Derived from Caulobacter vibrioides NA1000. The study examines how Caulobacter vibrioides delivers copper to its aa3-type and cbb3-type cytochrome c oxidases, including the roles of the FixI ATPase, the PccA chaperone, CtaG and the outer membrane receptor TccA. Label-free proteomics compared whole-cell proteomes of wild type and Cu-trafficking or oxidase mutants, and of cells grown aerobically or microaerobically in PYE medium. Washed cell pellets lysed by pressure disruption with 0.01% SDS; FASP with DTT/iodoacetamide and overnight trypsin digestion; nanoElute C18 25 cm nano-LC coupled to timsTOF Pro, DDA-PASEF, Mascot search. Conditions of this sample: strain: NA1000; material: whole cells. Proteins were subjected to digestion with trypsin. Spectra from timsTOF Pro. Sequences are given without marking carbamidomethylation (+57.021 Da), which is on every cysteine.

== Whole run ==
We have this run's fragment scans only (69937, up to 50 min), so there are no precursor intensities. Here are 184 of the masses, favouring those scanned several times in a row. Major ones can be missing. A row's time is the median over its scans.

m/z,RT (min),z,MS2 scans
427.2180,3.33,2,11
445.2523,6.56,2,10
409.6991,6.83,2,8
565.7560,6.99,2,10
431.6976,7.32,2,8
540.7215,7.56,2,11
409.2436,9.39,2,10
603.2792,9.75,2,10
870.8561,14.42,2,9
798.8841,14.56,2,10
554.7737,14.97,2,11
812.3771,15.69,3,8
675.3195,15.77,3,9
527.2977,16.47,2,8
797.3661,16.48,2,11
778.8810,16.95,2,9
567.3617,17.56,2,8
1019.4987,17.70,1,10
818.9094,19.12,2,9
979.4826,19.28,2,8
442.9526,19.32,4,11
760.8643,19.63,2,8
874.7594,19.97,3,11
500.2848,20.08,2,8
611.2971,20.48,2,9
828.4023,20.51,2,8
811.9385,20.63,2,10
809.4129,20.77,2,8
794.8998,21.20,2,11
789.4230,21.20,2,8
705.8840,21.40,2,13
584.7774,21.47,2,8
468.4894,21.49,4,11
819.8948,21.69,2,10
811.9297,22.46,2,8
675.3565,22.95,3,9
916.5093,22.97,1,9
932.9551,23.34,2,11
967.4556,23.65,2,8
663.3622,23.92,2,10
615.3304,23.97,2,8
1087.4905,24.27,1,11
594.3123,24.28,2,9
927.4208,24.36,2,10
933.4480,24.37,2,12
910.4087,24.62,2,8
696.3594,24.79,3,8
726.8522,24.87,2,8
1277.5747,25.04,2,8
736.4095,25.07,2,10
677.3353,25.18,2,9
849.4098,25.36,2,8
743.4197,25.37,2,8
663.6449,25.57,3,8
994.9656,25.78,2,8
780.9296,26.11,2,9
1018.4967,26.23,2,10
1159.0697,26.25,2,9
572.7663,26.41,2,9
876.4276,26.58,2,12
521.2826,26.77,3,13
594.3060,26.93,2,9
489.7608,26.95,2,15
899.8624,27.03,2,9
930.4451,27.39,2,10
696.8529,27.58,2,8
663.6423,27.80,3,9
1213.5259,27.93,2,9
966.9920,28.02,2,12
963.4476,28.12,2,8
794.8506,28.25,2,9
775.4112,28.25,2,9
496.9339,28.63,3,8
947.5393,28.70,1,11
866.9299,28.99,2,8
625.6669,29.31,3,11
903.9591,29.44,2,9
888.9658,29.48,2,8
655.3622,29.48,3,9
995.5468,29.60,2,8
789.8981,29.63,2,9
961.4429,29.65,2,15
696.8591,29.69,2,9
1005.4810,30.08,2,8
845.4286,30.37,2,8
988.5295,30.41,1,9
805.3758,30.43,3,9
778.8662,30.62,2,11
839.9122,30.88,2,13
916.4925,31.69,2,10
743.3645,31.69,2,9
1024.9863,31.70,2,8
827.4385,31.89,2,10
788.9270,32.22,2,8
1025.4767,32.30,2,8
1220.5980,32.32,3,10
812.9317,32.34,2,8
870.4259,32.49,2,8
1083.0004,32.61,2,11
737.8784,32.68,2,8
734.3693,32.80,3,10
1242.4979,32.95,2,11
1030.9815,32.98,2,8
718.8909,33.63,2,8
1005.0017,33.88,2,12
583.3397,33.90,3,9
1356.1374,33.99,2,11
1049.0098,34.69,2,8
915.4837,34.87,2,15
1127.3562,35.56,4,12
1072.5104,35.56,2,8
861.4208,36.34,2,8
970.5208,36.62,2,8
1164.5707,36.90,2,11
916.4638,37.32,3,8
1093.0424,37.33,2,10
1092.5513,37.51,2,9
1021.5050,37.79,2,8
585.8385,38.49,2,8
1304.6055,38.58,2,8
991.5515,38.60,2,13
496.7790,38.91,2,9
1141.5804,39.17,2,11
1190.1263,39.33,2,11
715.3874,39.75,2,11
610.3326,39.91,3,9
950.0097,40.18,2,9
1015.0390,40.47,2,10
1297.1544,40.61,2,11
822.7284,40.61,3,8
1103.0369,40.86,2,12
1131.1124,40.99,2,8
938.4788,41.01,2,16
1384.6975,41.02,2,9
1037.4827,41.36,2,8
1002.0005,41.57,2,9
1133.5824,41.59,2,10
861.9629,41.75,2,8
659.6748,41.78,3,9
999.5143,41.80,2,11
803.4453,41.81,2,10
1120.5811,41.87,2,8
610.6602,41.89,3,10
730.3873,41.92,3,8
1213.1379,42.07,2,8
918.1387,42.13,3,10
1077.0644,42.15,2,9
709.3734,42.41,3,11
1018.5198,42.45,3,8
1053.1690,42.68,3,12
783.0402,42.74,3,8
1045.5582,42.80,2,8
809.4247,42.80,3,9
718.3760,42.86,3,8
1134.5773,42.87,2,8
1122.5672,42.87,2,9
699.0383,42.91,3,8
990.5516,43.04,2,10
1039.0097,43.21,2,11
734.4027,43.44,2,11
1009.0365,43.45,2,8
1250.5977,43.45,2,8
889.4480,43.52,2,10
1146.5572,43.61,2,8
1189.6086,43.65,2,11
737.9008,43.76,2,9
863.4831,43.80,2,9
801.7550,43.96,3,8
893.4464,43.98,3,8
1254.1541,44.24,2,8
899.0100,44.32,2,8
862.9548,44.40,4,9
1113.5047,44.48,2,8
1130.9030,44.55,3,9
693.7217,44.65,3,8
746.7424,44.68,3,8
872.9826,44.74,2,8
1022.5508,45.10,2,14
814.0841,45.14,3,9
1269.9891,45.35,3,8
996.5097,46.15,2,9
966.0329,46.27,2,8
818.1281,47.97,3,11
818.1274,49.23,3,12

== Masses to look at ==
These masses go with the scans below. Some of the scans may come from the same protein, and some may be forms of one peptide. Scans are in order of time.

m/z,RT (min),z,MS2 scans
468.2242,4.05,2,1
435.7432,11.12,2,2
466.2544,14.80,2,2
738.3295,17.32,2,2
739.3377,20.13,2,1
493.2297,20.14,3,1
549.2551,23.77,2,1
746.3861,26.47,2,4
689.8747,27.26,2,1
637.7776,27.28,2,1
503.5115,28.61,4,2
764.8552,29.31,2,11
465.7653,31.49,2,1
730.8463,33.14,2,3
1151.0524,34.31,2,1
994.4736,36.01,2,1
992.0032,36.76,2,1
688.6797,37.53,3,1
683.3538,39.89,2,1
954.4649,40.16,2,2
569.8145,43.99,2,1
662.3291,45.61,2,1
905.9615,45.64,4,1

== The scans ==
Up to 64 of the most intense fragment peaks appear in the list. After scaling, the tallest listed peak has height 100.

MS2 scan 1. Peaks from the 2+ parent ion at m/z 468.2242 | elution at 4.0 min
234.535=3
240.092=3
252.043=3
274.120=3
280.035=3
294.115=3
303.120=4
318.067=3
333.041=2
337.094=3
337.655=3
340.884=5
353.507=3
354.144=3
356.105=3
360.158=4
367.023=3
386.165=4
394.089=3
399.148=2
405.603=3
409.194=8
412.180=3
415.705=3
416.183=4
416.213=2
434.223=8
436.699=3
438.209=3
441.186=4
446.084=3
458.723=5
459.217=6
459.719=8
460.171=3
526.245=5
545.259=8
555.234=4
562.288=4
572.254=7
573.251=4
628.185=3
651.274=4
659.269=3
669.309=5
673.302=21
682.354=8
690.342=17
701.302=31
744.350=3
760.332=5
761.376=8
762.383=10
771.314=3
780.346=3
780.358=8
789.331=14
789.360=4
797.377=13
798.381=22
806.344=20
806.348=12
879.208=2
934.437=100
Candidate peptides:
1) SSAGAQEASK | very strong, 99%
Protein: Methyl-accepting chemotaxis protein (CCNA_00348, A0A0H3C535)
Fragment matches: y4 (434.223); y5 (562.288); y7 (690.342); y8 (761.376); b9 (789.331); y4-H2O (416.213); y5-NH3 (545.259); y7-NH3 (673.302); y8-NH3 (744.350); y9-H2O²⁺ (415.705); b9-H2O (771.314); parent-H2O²⁺ (459.217); parent-NH3²⁺ (459.719); internal GAQE (386.165)
Probably mixed in: HDRYESK, 2+, precursor 467.72. Ions: b3 (409.194); y4 (526.245); b4 (572.254); y5 (682.354); b5 (701.302); y6 (797.377)

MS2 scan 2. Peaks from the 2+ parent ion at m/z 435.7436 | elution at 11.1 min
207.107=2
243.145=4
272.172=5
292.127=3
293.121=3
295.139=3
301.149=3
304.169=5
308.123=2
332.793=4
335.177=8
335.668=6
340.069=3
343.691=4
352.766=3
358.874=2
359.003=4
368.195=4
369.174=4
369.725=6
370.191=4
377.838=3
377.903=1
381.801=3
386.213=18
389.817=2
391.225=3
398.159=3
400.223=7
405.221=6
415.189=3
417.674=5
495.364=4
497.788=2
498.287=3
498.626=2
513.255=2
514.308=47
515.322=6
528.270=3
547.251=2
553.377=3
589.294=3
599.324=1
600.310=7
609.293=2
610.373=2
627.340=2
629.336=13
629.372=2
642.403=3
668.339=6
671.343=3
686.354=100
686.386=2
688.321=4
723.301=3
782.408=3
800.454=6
Candidate peptides:
1) ALGDKNPR | very strong, 99%
Protein: Uncharacterized protein (CCNA_00712, A0A0H3C642)
Fragment matches: y2 (272.172); y3 (386.213); y4 (514.308); y5 (629.336); y6 (686.354); y7²⁺ (400.223); y6-H2O (668.339); y7-NH3 (782.408); internal KN (243.145); internal GDK (301.149)

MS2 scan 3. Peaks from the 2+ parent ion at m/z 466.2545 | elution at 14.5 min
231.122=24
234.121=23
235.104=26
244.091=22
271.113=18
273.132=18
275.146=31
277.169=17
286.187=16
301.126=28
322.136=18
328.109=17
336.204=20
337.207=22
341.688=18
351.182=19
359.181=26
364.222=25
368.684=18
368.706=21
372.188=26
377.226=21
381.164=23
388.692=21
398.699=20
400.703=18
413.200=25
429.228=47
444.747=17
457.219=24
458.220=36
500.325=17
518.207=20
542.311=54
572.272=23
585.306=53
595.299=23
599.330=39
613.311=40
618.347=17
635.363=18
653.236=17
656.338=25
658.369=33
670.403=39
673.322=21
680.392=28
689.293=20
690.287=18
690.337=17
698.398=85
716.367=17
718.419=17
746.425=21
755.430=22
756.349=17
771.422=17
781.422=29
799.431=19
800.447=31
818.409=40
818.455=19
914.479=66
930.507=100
Candidate peptides: not identified

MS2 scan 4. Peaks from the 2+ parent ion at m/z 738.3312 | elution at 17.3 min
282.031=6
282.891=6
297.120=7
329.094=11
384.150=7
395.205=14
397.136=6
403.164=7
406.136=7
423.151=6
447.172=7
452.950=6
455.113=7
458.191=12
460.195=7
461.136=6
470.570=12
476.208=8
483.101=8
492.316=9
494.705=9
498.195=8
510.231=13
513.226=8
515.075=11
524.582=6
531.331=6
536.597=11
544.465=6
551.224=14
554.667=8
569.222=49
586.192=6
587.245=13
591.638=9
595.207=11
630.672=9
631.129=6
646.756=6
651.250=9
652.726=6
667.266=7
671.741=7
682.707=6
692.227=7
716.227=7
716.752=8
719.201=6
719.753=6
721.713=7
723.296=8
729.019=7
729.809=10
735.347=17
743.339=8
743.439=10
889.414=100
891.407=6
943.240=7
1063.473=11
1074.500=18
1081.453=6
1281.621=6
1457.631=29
Candidate peptides:
1) ANSEGQPGPQDYGR | strong, 90%
Protein: Xylan alpha-1,2-glucuronidase (CCNA_02902, A0A0H3CDD7)
Fragment matches: y3 (395.205); y4 (510.231); y6 (735.347); y8 (889.414); y10 (1074.500); b6 (587.245); b11 (1081.453); b4-H2O (384.150); b7-NH3 (667.266); parent-NH3²⁺ (729.809)

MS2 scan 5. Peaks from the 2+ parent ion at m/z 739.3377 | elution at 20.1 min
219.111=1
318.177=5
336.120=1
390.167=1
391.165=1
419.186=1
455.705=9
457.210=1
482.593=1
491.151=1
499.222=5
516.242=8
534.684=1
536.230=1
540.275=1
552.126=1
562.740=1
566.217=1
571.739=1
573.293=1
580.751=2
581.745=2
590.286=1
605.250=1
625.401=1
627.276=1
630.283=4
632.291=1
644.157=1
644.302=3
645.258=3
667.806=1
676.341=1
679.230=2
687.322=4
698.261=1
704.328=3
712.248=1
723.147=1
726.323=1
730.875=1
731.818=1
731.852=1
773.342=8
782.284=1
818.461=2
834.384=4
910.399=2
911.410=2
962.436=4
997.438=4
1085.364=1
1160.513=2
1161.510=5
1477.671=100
Candidate peptides:
1) AFVYSHEQPEDR | very strong, 99%
Protein: Xylan alpha-1,2-glucuronidase (CCNA_02902, A0A0H3CDD7)
Fragment matches: y3 (419.186); y4 (516.242); y5 (644.302); y6 (773.342); y7 (910.399); y7²⁺ (455.705); y8 (997.438); y8²⁺ (499.222); y9 (1160.513); y9²⁺ (580.751); y10²⁺ (630.283); b2 (219.111); b3 (318.177); b7 (834.384); b8 (962.436); y5-NH3 (627.276); y9-H2O²⁺ (571.739); b6-H2O (687.322); parent (1477.671); y7 13C (911.410)

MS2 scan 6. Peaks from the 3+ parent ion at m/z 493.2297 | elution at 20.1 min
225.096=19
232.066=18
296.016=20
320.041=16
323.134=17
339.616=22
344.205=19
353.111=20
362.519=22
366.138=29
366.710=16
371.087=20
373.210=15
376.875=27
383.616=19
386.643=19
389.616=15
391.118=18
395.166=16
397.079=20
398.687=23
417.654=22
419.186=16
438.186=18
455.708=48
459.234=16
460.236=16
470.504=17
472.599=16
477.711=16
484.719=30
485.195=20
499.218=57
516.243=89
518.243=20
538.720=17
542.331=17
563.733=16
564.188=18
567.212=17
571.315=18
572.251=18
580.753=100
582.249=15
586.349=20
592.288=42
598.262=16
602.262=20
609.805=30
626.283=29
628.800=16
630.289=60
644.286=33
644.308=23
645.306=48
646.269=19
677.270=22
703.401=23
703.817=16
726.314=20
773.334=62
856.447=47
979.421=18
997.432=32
Same neutral mass as scan 5, in a different charge state and at about the same time. The peaks in common include that scan's y4, y5, y6, y7²⁺, y8, y8²⁺, y9²⁺ and y10²⁺.
Candidate peptides:
1) AFVYSHEQPEDR | very strong, 99%
Protein: Xylan alpha-1,2-glucuronidase (CCNA_02902, A0A0H3CDD7)
Fragment matches: y3 (419.186); y4 (516.243); y5 (644.308); y6 (773.334); y7²⁺ (455.708); y8 (997.432); y8²⁺ (499.218); y9²⁺ (580.753); y10²⁺ (630.289); y11²⁺ (703.817); y5-H2O (626.283); y8-H2O (979.421); internal HEQ (395.166)

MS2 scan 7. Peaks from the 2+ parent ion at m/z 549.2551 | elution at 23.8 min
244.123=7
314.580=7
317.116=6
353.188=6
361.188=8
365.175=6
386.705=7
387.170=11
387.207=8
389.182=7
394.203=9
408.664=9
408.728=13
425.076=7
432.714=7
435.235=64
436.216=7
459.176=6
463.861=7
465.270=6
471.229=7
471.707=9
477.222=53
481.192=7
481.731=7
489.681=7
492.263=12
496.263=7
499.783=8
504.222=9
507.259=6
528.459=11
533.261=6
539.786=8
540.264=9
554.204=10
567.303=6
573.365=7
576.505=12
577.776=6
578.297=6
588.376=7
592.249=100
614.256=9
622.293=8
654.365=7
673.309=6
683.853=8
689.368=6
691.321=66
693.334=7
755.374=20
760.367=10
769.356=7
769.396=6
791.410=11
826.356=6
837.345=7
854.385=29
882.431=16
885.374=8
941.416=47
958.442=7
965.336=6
Candidate peptides:
1) GVSYVDGMNR | very strong, 99%
Protein: Xylan alpha-1,2-glucuronidase (CCNA_02902, A0A0H3CDD7)
Fragment matches: y4 (477.222); y5 (592.249); y6 (691.321); y7 (854.385); y8 (941.416); y6-H2O (673.309); y7-NH3 (837.345); b4-H2O (389.182)

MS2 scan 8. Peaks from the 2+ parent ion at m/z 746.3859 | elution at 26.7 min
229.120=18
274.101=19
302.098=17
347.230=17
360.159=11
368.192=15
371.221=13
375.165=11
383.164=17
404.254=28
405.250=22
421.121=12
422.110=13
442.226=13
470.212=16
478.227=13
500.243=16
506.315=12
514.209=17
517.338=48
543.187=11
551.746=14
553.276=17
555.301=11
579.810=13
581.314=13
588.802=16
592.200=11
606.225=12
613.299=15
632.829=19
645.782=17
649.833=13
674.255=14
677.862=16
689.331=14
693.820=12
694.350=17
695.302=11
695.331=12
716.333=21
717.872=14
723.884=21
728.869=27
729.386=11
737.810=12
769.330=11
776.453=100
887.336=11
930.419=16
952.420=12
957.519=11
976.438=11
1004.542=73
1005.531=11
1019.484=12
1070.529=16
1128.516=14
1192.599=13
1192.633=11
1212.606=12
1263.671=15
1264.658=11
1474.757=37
Candidate peptides:
1) LDASTNNSTAIGLSK | very strong, 99%
Protein: Phosphonates-binding protein (CCNA_00367, A0A0H3C4D8)
Fragment matches: y3 (347.230); y4 (404.254); y5 (517.338); y8 (776.453); y10 (1004.542); y12 (1192.633); y13 (1263.671); b2 (229.120); b7 (716.333); b11-H2O (1070.529); b12-NH3 (1128.516)

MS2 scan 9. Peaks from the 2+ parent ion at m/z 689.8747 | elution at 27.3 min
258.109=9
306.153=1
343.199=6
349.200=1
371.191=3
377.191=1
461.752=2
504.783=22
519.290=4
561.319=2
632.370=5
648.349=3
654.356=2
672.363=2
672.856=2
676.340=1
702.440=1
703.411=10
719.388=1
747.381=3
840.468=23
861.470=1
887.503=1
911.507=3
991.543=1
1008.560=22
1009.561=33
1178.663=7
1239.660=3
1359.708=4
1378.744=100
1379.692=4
Candidate peptides:
1) AEGLPAHALSASVR | very strong, 99%
Protein: Histidinol dehydrogenase (hisD, Q9A5V1)
Fragment matches: y5 (519.290); y6 (632.370); y7 (703.411); y8 (840.468); y9 (911.507); y10 (1008.560); y10²⁺ (504.783); y11²⁺ (561.319); y12 (1178.663); y13²⁺ (654.356); b3 (258.109); b4 (371.191); b7 (676.340); b8 (747.381); y7-H2O²⁺ (343.199); y10-NH3 (991.543); a7 (648.349); a8 (719.388); parent (1378.744); internal PAHA (377.191)

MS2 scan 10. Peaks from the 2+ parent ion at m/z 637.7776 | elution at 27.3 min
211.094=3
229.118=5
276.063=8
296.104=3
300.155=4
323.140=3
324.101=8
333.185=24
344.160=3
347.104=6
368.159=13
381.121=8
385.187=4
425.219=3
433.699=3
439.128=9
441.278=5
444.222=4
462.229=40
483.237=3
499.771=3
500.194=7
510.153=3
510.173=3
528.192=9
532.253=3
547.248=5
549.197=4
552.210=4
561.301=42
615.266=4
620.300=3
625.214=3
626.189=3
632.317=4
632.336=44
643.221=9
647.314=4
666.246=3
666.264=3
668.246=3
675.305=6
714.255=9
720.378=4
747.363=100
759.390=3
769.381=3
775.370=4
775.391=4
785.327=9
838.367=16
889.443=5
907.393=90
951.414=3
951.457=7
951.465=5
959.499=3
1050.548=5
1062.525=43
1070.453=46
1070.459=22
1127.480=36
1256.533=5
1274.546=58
Candidate peptides:
1) FGYCDAVEASR | very strong, 99%
Protein: Alkaline phosphatase (CCNA_01636, A0A0H3C7W8)
Fragment matches: y3 (333.185); y4 (462.229); y5 (561.301); y6 (632.336); y7 (747.363); y8 (907.393); y9 (1070.459); y10 (1127.480); b3 (368.159); b4 (528.192); b5 (643.221); b6 (714.255); y4-H2O (444.222); b4-H2O (510.173); b5-H2O (625.214); a4 (500.194); parent (1274.546); internal VE (229.118); internal CD (276.063); internal YC-CO (296.104); internal AVE (300.155); internal YC (324.101); internal CDA (347.104); internal GYC (381.121); internal YCD (439.128)

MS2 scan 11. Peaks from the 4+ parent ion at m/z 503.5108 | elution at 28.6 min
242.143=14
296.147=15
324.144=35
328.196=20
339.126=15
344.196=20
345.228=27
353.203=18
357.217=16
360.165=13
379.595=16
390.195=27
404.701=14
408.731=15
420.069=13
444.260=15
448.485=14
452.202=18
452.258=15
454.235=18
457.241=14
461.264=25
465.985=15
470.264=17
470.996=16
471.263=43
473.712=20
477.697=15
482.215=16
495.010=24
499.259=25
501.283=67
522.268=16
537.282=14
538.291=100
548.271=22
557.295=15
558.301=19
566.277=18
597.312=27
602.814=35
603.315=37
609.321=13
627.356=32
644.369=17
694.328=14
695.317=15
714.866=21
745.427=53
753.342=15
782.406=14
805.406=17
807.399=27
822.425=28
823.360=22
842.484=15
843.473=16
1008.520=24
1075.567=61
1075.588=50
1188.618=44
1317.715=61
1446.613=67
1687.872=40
Candidate peptides:
1) WHQIEIEPRPEGGHAVR | strong, 90%
Protein: Phosphohydrolase, Icc family (CCNA_01216, A0A0H3C7L2)
Fragment matches: y3 (345.228); y8 (822.425); y10 (1075.567); y10²⁺ (538.291); y11²⁺ (602.814); y12 (1317.715); y15 (1687.872); b2 (324.144); b3 (452.202); b5 (694.328); b6 (807.399); y3-NH3 (328.196); y8-NH3 (805.406); y13-H2O²⁺ (714.866); b4-NH3 (548.271); a2 (296.147); parent-NH3⁴⁺ (499.259); y11²⁺ 13C (603.315)

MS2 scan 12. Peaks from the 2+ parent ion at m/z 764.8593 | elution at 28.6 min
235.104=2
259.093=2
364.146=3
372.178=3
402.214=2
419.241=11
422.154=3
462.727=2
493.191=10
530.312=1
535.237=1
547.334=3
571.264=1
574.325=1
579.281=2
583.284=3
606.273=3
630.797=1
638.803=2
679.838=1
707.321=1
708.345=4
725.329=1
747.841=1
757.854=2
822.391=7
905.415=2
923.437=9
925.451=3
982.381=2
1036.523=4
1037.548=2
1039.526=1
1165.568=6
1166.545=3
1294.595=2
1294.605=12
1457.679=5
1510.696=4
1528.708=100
Candidate peptides: unknown

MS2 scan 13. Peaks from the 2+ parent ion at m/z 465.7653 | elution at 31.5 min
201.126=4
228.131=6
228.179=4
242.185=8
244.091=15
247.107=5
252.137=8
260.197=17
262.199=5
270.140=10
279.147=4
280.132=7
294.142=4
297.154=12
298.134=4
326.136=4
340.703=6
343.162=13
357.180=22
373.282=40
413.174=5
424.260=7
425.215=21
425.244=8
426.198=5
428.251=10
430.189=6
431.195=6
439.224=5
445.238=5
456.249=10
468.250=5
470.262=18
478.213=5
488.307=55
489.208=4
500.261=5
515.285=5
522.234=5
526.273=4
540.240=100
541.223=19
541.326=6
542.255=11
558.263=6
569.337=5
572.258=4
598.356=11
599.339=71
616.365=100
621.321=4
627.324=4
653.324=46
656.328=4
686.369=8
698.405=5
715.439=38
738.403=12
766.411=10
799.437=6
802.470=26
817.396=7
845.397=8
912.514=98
Candidate peptides:
1) QSVQDLLK | very strong, 99%
Protein: Phosphonates-binding protein (CCNA_00367, A0A0H3C4D8)
Fragment matches: y2 (260.197); y3 (373.282); y4 (488.307); y5 (616.365); y6 (715.439); y7 (802.470); b5 (558.263); y2-H2O (242.185); y5-H2O (598.356); y5-NH3 (599.339); y6-NH3 (698.405); b3-H2O (297.154); b3-NH3 (298.134); b4-H2O (425.215); b4-NH3 (426.198); b5-H2O (540.240); b5-NH3 (541.223); b6-H2O (653.324); b7-H2O (766.411); internal VQD (343.162); internal QDL (357.180); internal VQDL (456.249); internal QDLL (470.262)

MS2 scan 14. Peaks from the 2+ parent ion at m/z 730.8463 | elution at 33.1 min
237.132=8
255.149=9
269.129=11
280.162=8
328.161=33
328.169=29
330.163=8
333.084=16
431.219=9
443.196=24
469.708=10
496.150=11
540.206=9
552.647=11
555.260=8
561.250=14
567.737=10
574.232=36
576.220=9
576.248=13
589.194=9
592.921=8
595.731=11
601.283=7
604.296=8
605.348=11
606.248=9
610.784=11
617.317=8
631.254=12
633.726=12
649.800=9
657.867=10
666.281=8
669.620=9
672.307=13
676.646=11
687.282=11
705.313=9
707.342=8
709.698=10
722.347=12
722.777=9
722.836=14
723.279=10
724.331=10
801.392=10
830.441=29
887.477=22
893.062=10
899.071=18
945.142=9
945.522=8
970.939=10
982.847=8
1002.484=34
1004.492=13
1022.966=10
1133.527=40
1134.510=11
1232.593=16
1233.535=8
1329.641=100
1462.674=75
Candidate peptides:
1) MPVMDGPEAASSLR | strong, 90%
Protein: histidine kinase (CCNA_02409, A0A0H3C903)
Fragment matches: y8 (830.441); y10 (1002.484); y11 (1133.527); y12 (1232.593); y13 (1329.641); b3 (328.169); b5 (574.232); b6 (631.254); internal PVMD (443.196)

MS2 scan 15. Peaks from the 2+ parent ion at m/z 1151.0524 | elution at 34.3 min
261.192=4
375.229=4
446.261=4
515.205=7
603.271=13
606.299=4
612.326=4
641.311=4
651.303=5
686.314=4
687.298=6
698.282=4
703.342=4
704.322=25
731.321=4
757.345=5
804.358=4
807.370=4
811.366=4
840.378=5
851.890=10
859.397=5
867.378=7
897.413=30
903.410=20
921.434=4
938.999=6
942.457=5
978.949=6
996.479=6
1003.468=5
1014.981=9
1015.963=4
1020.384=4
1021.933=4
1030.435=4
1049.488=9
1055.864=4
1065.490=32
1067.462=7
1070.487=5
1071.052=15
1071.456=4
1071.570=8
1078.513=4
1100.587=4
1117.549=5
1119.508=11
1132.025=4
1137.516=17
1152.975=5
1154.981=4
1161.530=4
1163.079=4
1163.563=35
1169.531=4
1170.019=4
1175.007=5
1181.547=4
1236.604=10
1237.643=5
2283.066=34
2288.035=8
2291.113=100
Candidate peptides:
1) TATGSNATAQYAPAVGACYADLK | strong, 90%
Protein: Xylan alpha-1,2-glucuronidase (CCNA_02902, A0A0H3CDD7)
Fragment matches: y3 (375.229); y4 (446.261); y7 (840.378); y8 (897.413); y9 (996.479); y18²⁺ (942.457); b7 (603.271); b8 (704.322); b10 (903.410); b12 (1137.516); b6-NH3 (515.205); b8-H2O (686.314); b8-NH3 (687.298); b9-H2O (757.345); b12-H2O (1119.508)

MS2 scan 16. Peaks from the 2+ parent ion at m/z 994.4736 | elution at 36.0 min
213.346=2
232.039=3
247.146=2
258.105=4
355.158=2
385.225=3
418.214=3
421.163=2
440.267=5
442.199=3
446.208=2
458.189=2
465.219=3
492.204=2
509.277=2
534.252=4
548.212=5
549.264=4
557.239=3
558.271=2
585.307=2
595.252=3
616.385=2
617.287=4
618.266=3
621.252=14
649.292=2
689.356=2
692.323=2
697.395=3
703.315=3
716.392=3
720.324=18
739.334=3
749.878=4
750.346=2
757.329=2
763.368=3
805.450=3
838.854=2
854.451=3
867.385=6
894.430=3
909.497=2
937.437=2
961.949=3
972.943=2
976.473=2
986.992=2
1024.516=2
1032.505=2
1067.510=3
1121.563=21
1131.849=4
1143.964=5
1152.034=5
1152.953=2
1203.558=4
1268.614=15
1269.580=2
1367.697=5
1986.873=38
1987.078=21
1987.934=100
Candidate peptides:
1) GEAYAEVFPDPDGISGHVK | very strong, 99%
Protein: Polyketide cyclase/lipid transport protein (CCNA_02117, A0A0H3CB55)
Fragment matches: y4 (440.267); y7 (697.395); y10 (1024.516); y11 (1121.563); y12 (1268.614); y13 (1367.697); b3 (258.105); b4 (421.163); b5 (492.204); b6 (621.252); b7 (720.324); b8 (867.385); y5-H2O (509.277); a7 (692.323); parent (1987.934)

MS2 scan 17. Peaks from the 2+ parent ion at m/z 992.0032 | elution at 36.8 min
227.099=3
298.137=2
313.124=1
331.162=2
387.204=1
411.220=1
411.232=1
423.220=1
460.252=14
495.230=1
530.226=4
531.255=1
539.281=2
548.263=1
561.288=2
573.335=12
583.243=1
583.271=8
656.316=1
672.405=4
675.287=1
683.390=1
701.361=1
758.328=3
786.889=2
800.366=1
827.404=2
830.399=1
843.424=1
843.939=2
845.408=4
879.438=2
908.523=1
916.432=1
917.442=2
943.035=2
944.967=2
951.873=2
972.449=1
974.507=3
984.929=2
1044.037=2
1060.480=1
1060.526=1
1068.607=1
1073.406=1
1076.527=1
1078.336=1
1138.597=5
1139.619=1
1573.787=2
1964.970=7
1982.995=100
Candidate peptides:
1) PEAIGDYVAGSNHVLPTSR | very strong, 99%
Protein: Histidinol dehydrogenase (hisD, Q9A5V1)
Fragment matches: y4 (460.252); y5 (573.335); y6 (672.405); y11 (1138.597); y15²⁺ (786.889); y16²⁺ (843.424); b2 (227.099); b3 (298.137); b4 (411.220); b6 (583.271); b8 (845.408); b9 (916.432); b11 (1060.480); y11-NH3²⁺ (561.288); b8-H2O (827.404); parent (1982.995)

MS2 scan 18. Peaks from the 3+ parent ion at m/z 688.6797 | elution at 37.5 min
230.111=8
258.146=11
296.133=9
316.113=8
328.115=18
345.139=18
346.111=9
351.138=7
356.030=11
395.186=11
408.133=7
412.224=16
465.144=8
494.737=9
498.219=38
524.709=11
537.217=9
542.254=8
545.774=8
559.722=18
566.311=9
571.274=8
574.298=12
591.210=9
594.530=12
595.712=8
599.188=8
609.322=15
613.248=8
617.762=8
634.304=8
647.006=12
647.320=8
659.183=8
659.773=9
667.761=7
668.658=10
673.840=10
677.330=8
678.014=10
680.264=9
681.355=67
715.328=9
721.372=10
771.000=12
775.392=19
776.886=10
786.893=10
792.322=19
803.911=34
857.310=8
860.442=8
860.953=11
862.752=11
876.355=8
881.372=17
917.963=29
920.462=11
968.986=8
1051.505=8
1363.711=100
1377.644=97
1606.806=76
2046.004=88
Candidate peptides:
1) QTDLGWFSNQSGLEAVRR | strong, 90%
Protein: Phosphonates-binding protein (CCNA_00367, A0A0H3C4D8)
Fragment matches: y12 (1363.711); y13²⁺ (775.392); y14 (1606.806); y14²⁺ (803.911); y15²⁺ (860.442); y16²⁺ (917.963); b2 (230.111); b3 (345.139); y12-NH3²⁺ (673.840); b3-NH3 (328.115); b5-NH3 (498.219); internal SGL (258.146)

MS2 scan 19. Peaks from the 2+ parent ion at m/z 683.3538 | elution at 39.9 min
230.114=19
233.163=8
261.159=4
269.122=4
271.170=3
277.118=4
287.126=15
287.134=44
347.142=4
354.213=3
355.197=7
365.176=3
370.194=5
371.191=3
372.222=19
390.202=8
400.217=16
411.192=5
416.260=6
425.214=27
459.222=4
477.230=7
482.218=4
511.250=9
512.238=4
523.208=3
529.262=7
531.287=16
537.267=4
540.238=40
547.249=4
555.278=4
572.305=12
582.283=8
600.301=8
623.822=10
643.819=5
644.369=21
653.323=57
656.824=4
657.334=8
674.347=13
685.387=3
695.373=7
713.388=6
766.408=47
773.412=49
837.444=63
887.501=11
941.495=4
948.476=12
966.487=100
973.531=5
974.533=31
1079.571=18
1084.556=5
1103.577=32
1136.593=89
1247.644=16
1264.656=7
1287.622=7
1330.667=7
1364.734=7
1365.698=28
Candidate peptides:
1) TQGIEALLDYSR | very strong, 99%
Protein: Histidinol dehydrogenase (hisD, Q9A5V1)
Fragment matches: y3 (425.214); y4 (540.238); y5 (653.323); y6 (766.408); y7 (837.444); y8 (966.487); y9 (1079.571); y10 (1136.593); y11 (1264.656); b2 (230.114); b3 (287.134); b4 (400.217); b5 (529.262); b6 (600.301); b7 (713.388); b9 (941.495); y4-NH3 (523.208); y8-H2O (948.476); y9-H2O²⁺ (531.287); y11-NH3 (1247.644); y11-H2O²⁺ (623.822); b3-H2O (269.122); b5-H2O (511.250); b5-NH3 (512.238); b6-H2O (582.283); b7-H2O (695.373); a4 (372.222); a6 (572.305); a7 (685.387); parent-H2O²⁺ (674.347); parent (1365.698); internal GIEA (371.191)

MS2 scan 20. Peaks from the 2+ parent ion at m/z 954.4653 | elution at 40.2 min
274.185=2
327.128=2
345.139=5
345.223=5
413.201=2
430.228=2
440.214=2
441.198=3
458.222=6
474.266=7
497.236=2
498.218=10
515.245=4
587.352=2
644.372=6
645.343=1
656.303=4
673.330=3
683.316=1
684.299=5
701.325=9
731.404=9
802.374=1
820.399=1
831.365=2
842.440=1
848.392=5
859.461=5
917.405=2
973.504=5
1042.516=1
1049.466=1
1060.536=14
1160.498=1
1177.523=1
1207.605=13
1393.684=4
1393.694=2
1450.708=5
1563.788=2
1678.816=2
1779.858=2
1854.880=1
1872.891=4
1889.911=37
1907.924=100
Relative to scan 18, the neutral mass is about 156.10 Da lighter. Recurring here: scan 18's b3. Moved by the same mass: scan 18's y12 to 1207.605 (y11 here), y14 to 1450.708 (y13 here).
Candidate peptides:
1) QTDLGWFSNQSGLEAVR | very strong, 99%
Protein: Phosphonates-binding protein (CCNA_00367, A0A0H3C4D8)
Fragment matches: y2 (274.185); y3 (345.223); y4 (474.266); y5 (587.352); y6 (644.372); y7 (731.404); y8 (859.461); y9 (973.504); y10 (1060.536); y11 (1207.605); y12 (1393.684); y13 (1450.708); y14 (1563.788); y15 (1678.816); y16 (1779.858); b3 (345.139); b4 (458.222); b5 (515.245); b6 (701.325); b7 (848.392); b9 (1049.466); b10 (1177.523); y8-NH3 (842.440); y10-H2O (1042.516); b3-H2O (327.128); b4-H2O (440.214); b4-NH3 (441.198); b5-H2O (497.236); b5-NH3 (498.218); b6-H2O (683.316); b6-NH3 (684.299); b7-NH3 (831.365); b8-H2O (917.405); b10-NH3 (1160.498); a4 (430.228); a6 (673.330); a7 (820.399); parent (1907.924)

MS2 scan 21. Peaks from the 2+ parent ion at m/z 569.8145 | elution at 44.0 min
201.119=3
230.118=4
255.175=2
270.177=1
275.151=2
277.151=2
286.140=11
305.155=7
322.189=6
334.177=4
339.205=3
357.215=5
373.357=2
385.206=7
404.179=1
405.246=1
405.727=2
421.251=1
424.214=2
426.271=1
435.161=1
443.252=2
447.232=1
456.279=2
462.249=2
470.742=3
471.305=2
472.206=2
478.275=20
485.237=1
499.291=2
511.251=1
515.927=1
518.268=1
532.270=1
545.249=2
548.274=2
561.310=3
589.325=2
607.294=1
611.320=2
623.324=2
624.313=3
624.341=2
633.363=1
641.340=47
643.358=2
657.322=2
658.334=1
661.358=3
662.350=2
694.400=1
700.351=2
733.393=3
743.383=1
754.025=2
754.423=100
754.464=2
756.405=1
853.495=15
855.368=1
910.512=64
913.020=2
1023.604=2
Candidate peptides:
1) DIGVLYGVFR | very strong, 99%
Protein: Xylan alpha-1,2-glucuronidase (CCNA_02902, A0A0H3CDD7)
Fragment matches: y2 (322.189); y3 (421.251); y4 (478.275); y5 (641.340); y6 (754.423); y7 (853.495); y8 (910.512); y9 (1023.604); b3 (286.140); b4 (385.206); b6 (661.358); y2-NH3 (305.155); y5-NH3 (624.313); b6-H2O (643.358); a4 (357.215); a6 (633.363); parent-NH3²⁺ (561.310); internal LYG (334.177)

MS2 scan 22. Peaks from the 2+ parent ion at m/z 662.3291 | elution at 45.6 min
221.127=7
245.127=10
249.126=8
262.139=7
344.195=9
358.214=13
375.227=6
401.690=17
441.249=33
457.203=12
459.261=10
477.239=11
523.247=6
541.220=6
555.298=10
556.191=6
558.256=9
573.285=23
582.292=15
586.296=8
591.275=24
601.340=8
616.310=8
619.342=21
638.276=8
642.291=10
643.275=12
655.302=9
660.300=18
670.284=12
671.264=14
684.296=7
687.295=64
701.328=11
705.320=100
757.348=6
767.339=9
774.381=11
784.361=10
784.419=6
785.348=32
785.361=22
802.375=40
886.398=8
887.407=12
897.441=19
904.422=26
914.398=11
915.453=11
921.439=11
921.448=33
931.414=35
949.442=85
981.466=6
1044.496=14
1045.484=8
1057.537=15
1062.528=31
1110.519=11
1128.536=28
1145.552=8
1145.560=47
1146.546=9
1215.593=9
Candidate peptides: unknown

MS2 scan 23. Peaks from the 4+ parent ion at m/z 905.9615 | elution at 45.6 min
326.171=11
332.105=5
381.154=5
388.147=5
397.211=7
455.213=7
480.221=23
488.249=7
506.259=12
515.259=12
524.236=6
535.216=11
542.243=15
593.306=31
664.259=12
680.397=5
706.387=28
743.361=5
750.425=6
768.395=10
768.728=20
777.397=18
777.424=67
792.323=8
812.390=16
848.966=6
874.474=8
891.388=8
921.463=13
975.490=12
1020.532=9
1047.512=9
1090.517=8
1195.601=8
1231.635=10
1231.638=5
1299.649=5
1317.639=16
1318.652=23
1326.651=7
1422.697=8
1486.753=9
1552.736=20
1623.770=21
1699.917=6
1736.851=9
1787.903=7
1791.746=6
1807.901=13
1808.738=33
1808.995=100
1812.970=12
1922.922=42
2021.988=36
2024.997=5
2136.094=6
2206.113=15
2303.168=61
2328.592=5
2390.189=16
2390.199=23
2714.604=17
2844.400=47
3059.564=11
Candidate peptides:
1) DHGAVIIAPLDESPALVDAIAPEHVEFALDNPER | very strong, 99%
Protein: Histidinol dehydrogenase (hisD, Q9A5V1)
Fragment matches: y4 (515.259); y6 (743.361); y9 (1090.517); y11 (1326.651); y13 (1552.736); y14 (1623.770); y14²⁺ (812.390); y15 (1736.851); y16 (1807.901); y17 (1922.922); y18 (2021.988); y20 (2206.113); y21 (2303.168); y21³⁺ (768.395); y22 (2390.199); y22²⁺ (1195.601); y24²⁺ (1317.639); y26 (2844.400); y26²⁺ (1422.697); b4 (381.154); b5 (480.221); b6 (593.306); b7 (706.387); b8 (777.424); b9 (874.474); b12 (1231.635); b13 (1318.652); b15 (1486.753); internal PLD (326.171); internal APLD (397.211); internal PLDE (455.213); internal PLDES (542.243); y21³⁺ 13C (768.728)

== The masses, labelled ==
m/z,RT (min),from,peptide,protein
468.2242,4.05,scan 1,SSAGAQEASK,Methyl-accepting chemotaxis protein (A0A0H3C535)
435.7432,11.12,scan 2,ALGDKNPR,Uncharacterized protein (A0A0H3C642)
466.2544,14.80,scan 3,unlabelled,-
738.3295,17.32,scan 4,ANSEGQPGPQDYGR,"Xylan alpha-1,2-glucuronidase (A0A0H3CDD7)"
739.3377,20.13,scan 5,AFVYSHEQPEDR,"Xylan alpha-1,2-glucuronidase (A0A0H3CDD7)"
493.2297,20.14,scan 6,AFVYSHEQPEDR,"Xylan alpha-1,2-glucuronidase (A0A0H3CDD7)"
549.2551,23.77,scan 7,GVSYVDGMNR,"Xylan alpha-1,2-glucuronidase (A0A0H3CDD7)"
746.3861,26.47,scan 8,LDASTNNSTAIGLSK,Phosphonates-binding protein (A0A0H3C4D8)
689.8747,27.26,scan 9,AEGLPAHALSASVR,hisD
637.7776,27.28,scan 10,FGYCDAVEASR,Alkaline phosphatase (A0A0H3C7W8)
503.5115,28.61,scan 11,WHQIEIEPRPEGGHAVR,"Phosphohydrolase, Icc family (A0A0H3C7L2)"
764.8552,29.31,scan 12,unlabelled,-
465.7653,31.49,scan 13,QSVQDLLK,Phosphonates-binding protein (A0A0H3C4D8)
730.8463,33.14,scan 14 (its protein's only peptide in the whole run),MPVMDGPEAASSLR,histidine kinase (A0A0H3C903) (rests on one peptide)
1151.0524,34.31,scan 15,TATGSNATAQYAPAVGACYADLK,"Xylan alpha-1,2-glucuronidase (A0A0H3CDD7)"
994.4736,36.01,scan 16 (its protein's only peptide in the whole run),GEAYAEVFPDPDGISGHVK,Polyketide cyclase/lipid transport protein (A0A0H3CB55) (rests on one peptide)
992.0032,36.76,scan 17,PEAIGDYVAGSNHVLPTSR,hisD
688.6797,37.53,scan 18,QTDLGWFSNQSGLEAVRR,Phosphonates-binding protein (A0A0H3C4D8)
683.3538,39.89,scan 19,TQGIEALLDYSR,hisD
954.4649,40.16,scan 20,QTDLGWFSNQSGLEAVR,Phosphonates-binding protein (A0A0H3C4D8)
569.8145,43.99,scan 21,DIGVLYGVFR,"Xylan alpha-1,2-glucuronidase (A0A0H3CDD7)"
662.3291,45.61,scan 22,unlabelled,-
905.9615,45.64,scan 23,DHGAVIIAPLDESPALVDAIAPEHVEFALDNPER,hisD

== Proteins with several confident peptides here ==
- Scans 4, 5, 6, 7, 15 and 21: 5 peptides of Xylan alpha-1,2-glucuronidase (CCNA_02902, A0A0H3CDD7). These scans cover residues 131-140, 299-312, 336-347, 572-594 and 630-639 of its 711 residues.
- Scans 8, 13, 18 and 20: 4 peptides of Phosphonates-binding protein (CCNA_00367, A0A0H3C4D8). These scans cover residues 86-103, 134-141 and 198-212 of its 341 residues.
- Scans 9, 17, 19 and 23: 4 peptides of Histidinol dehydrogenase (hisD, Q9A5V1). These scans cover residues 42-53, 301-334, 352-370 and 410-423 of its 428 residues.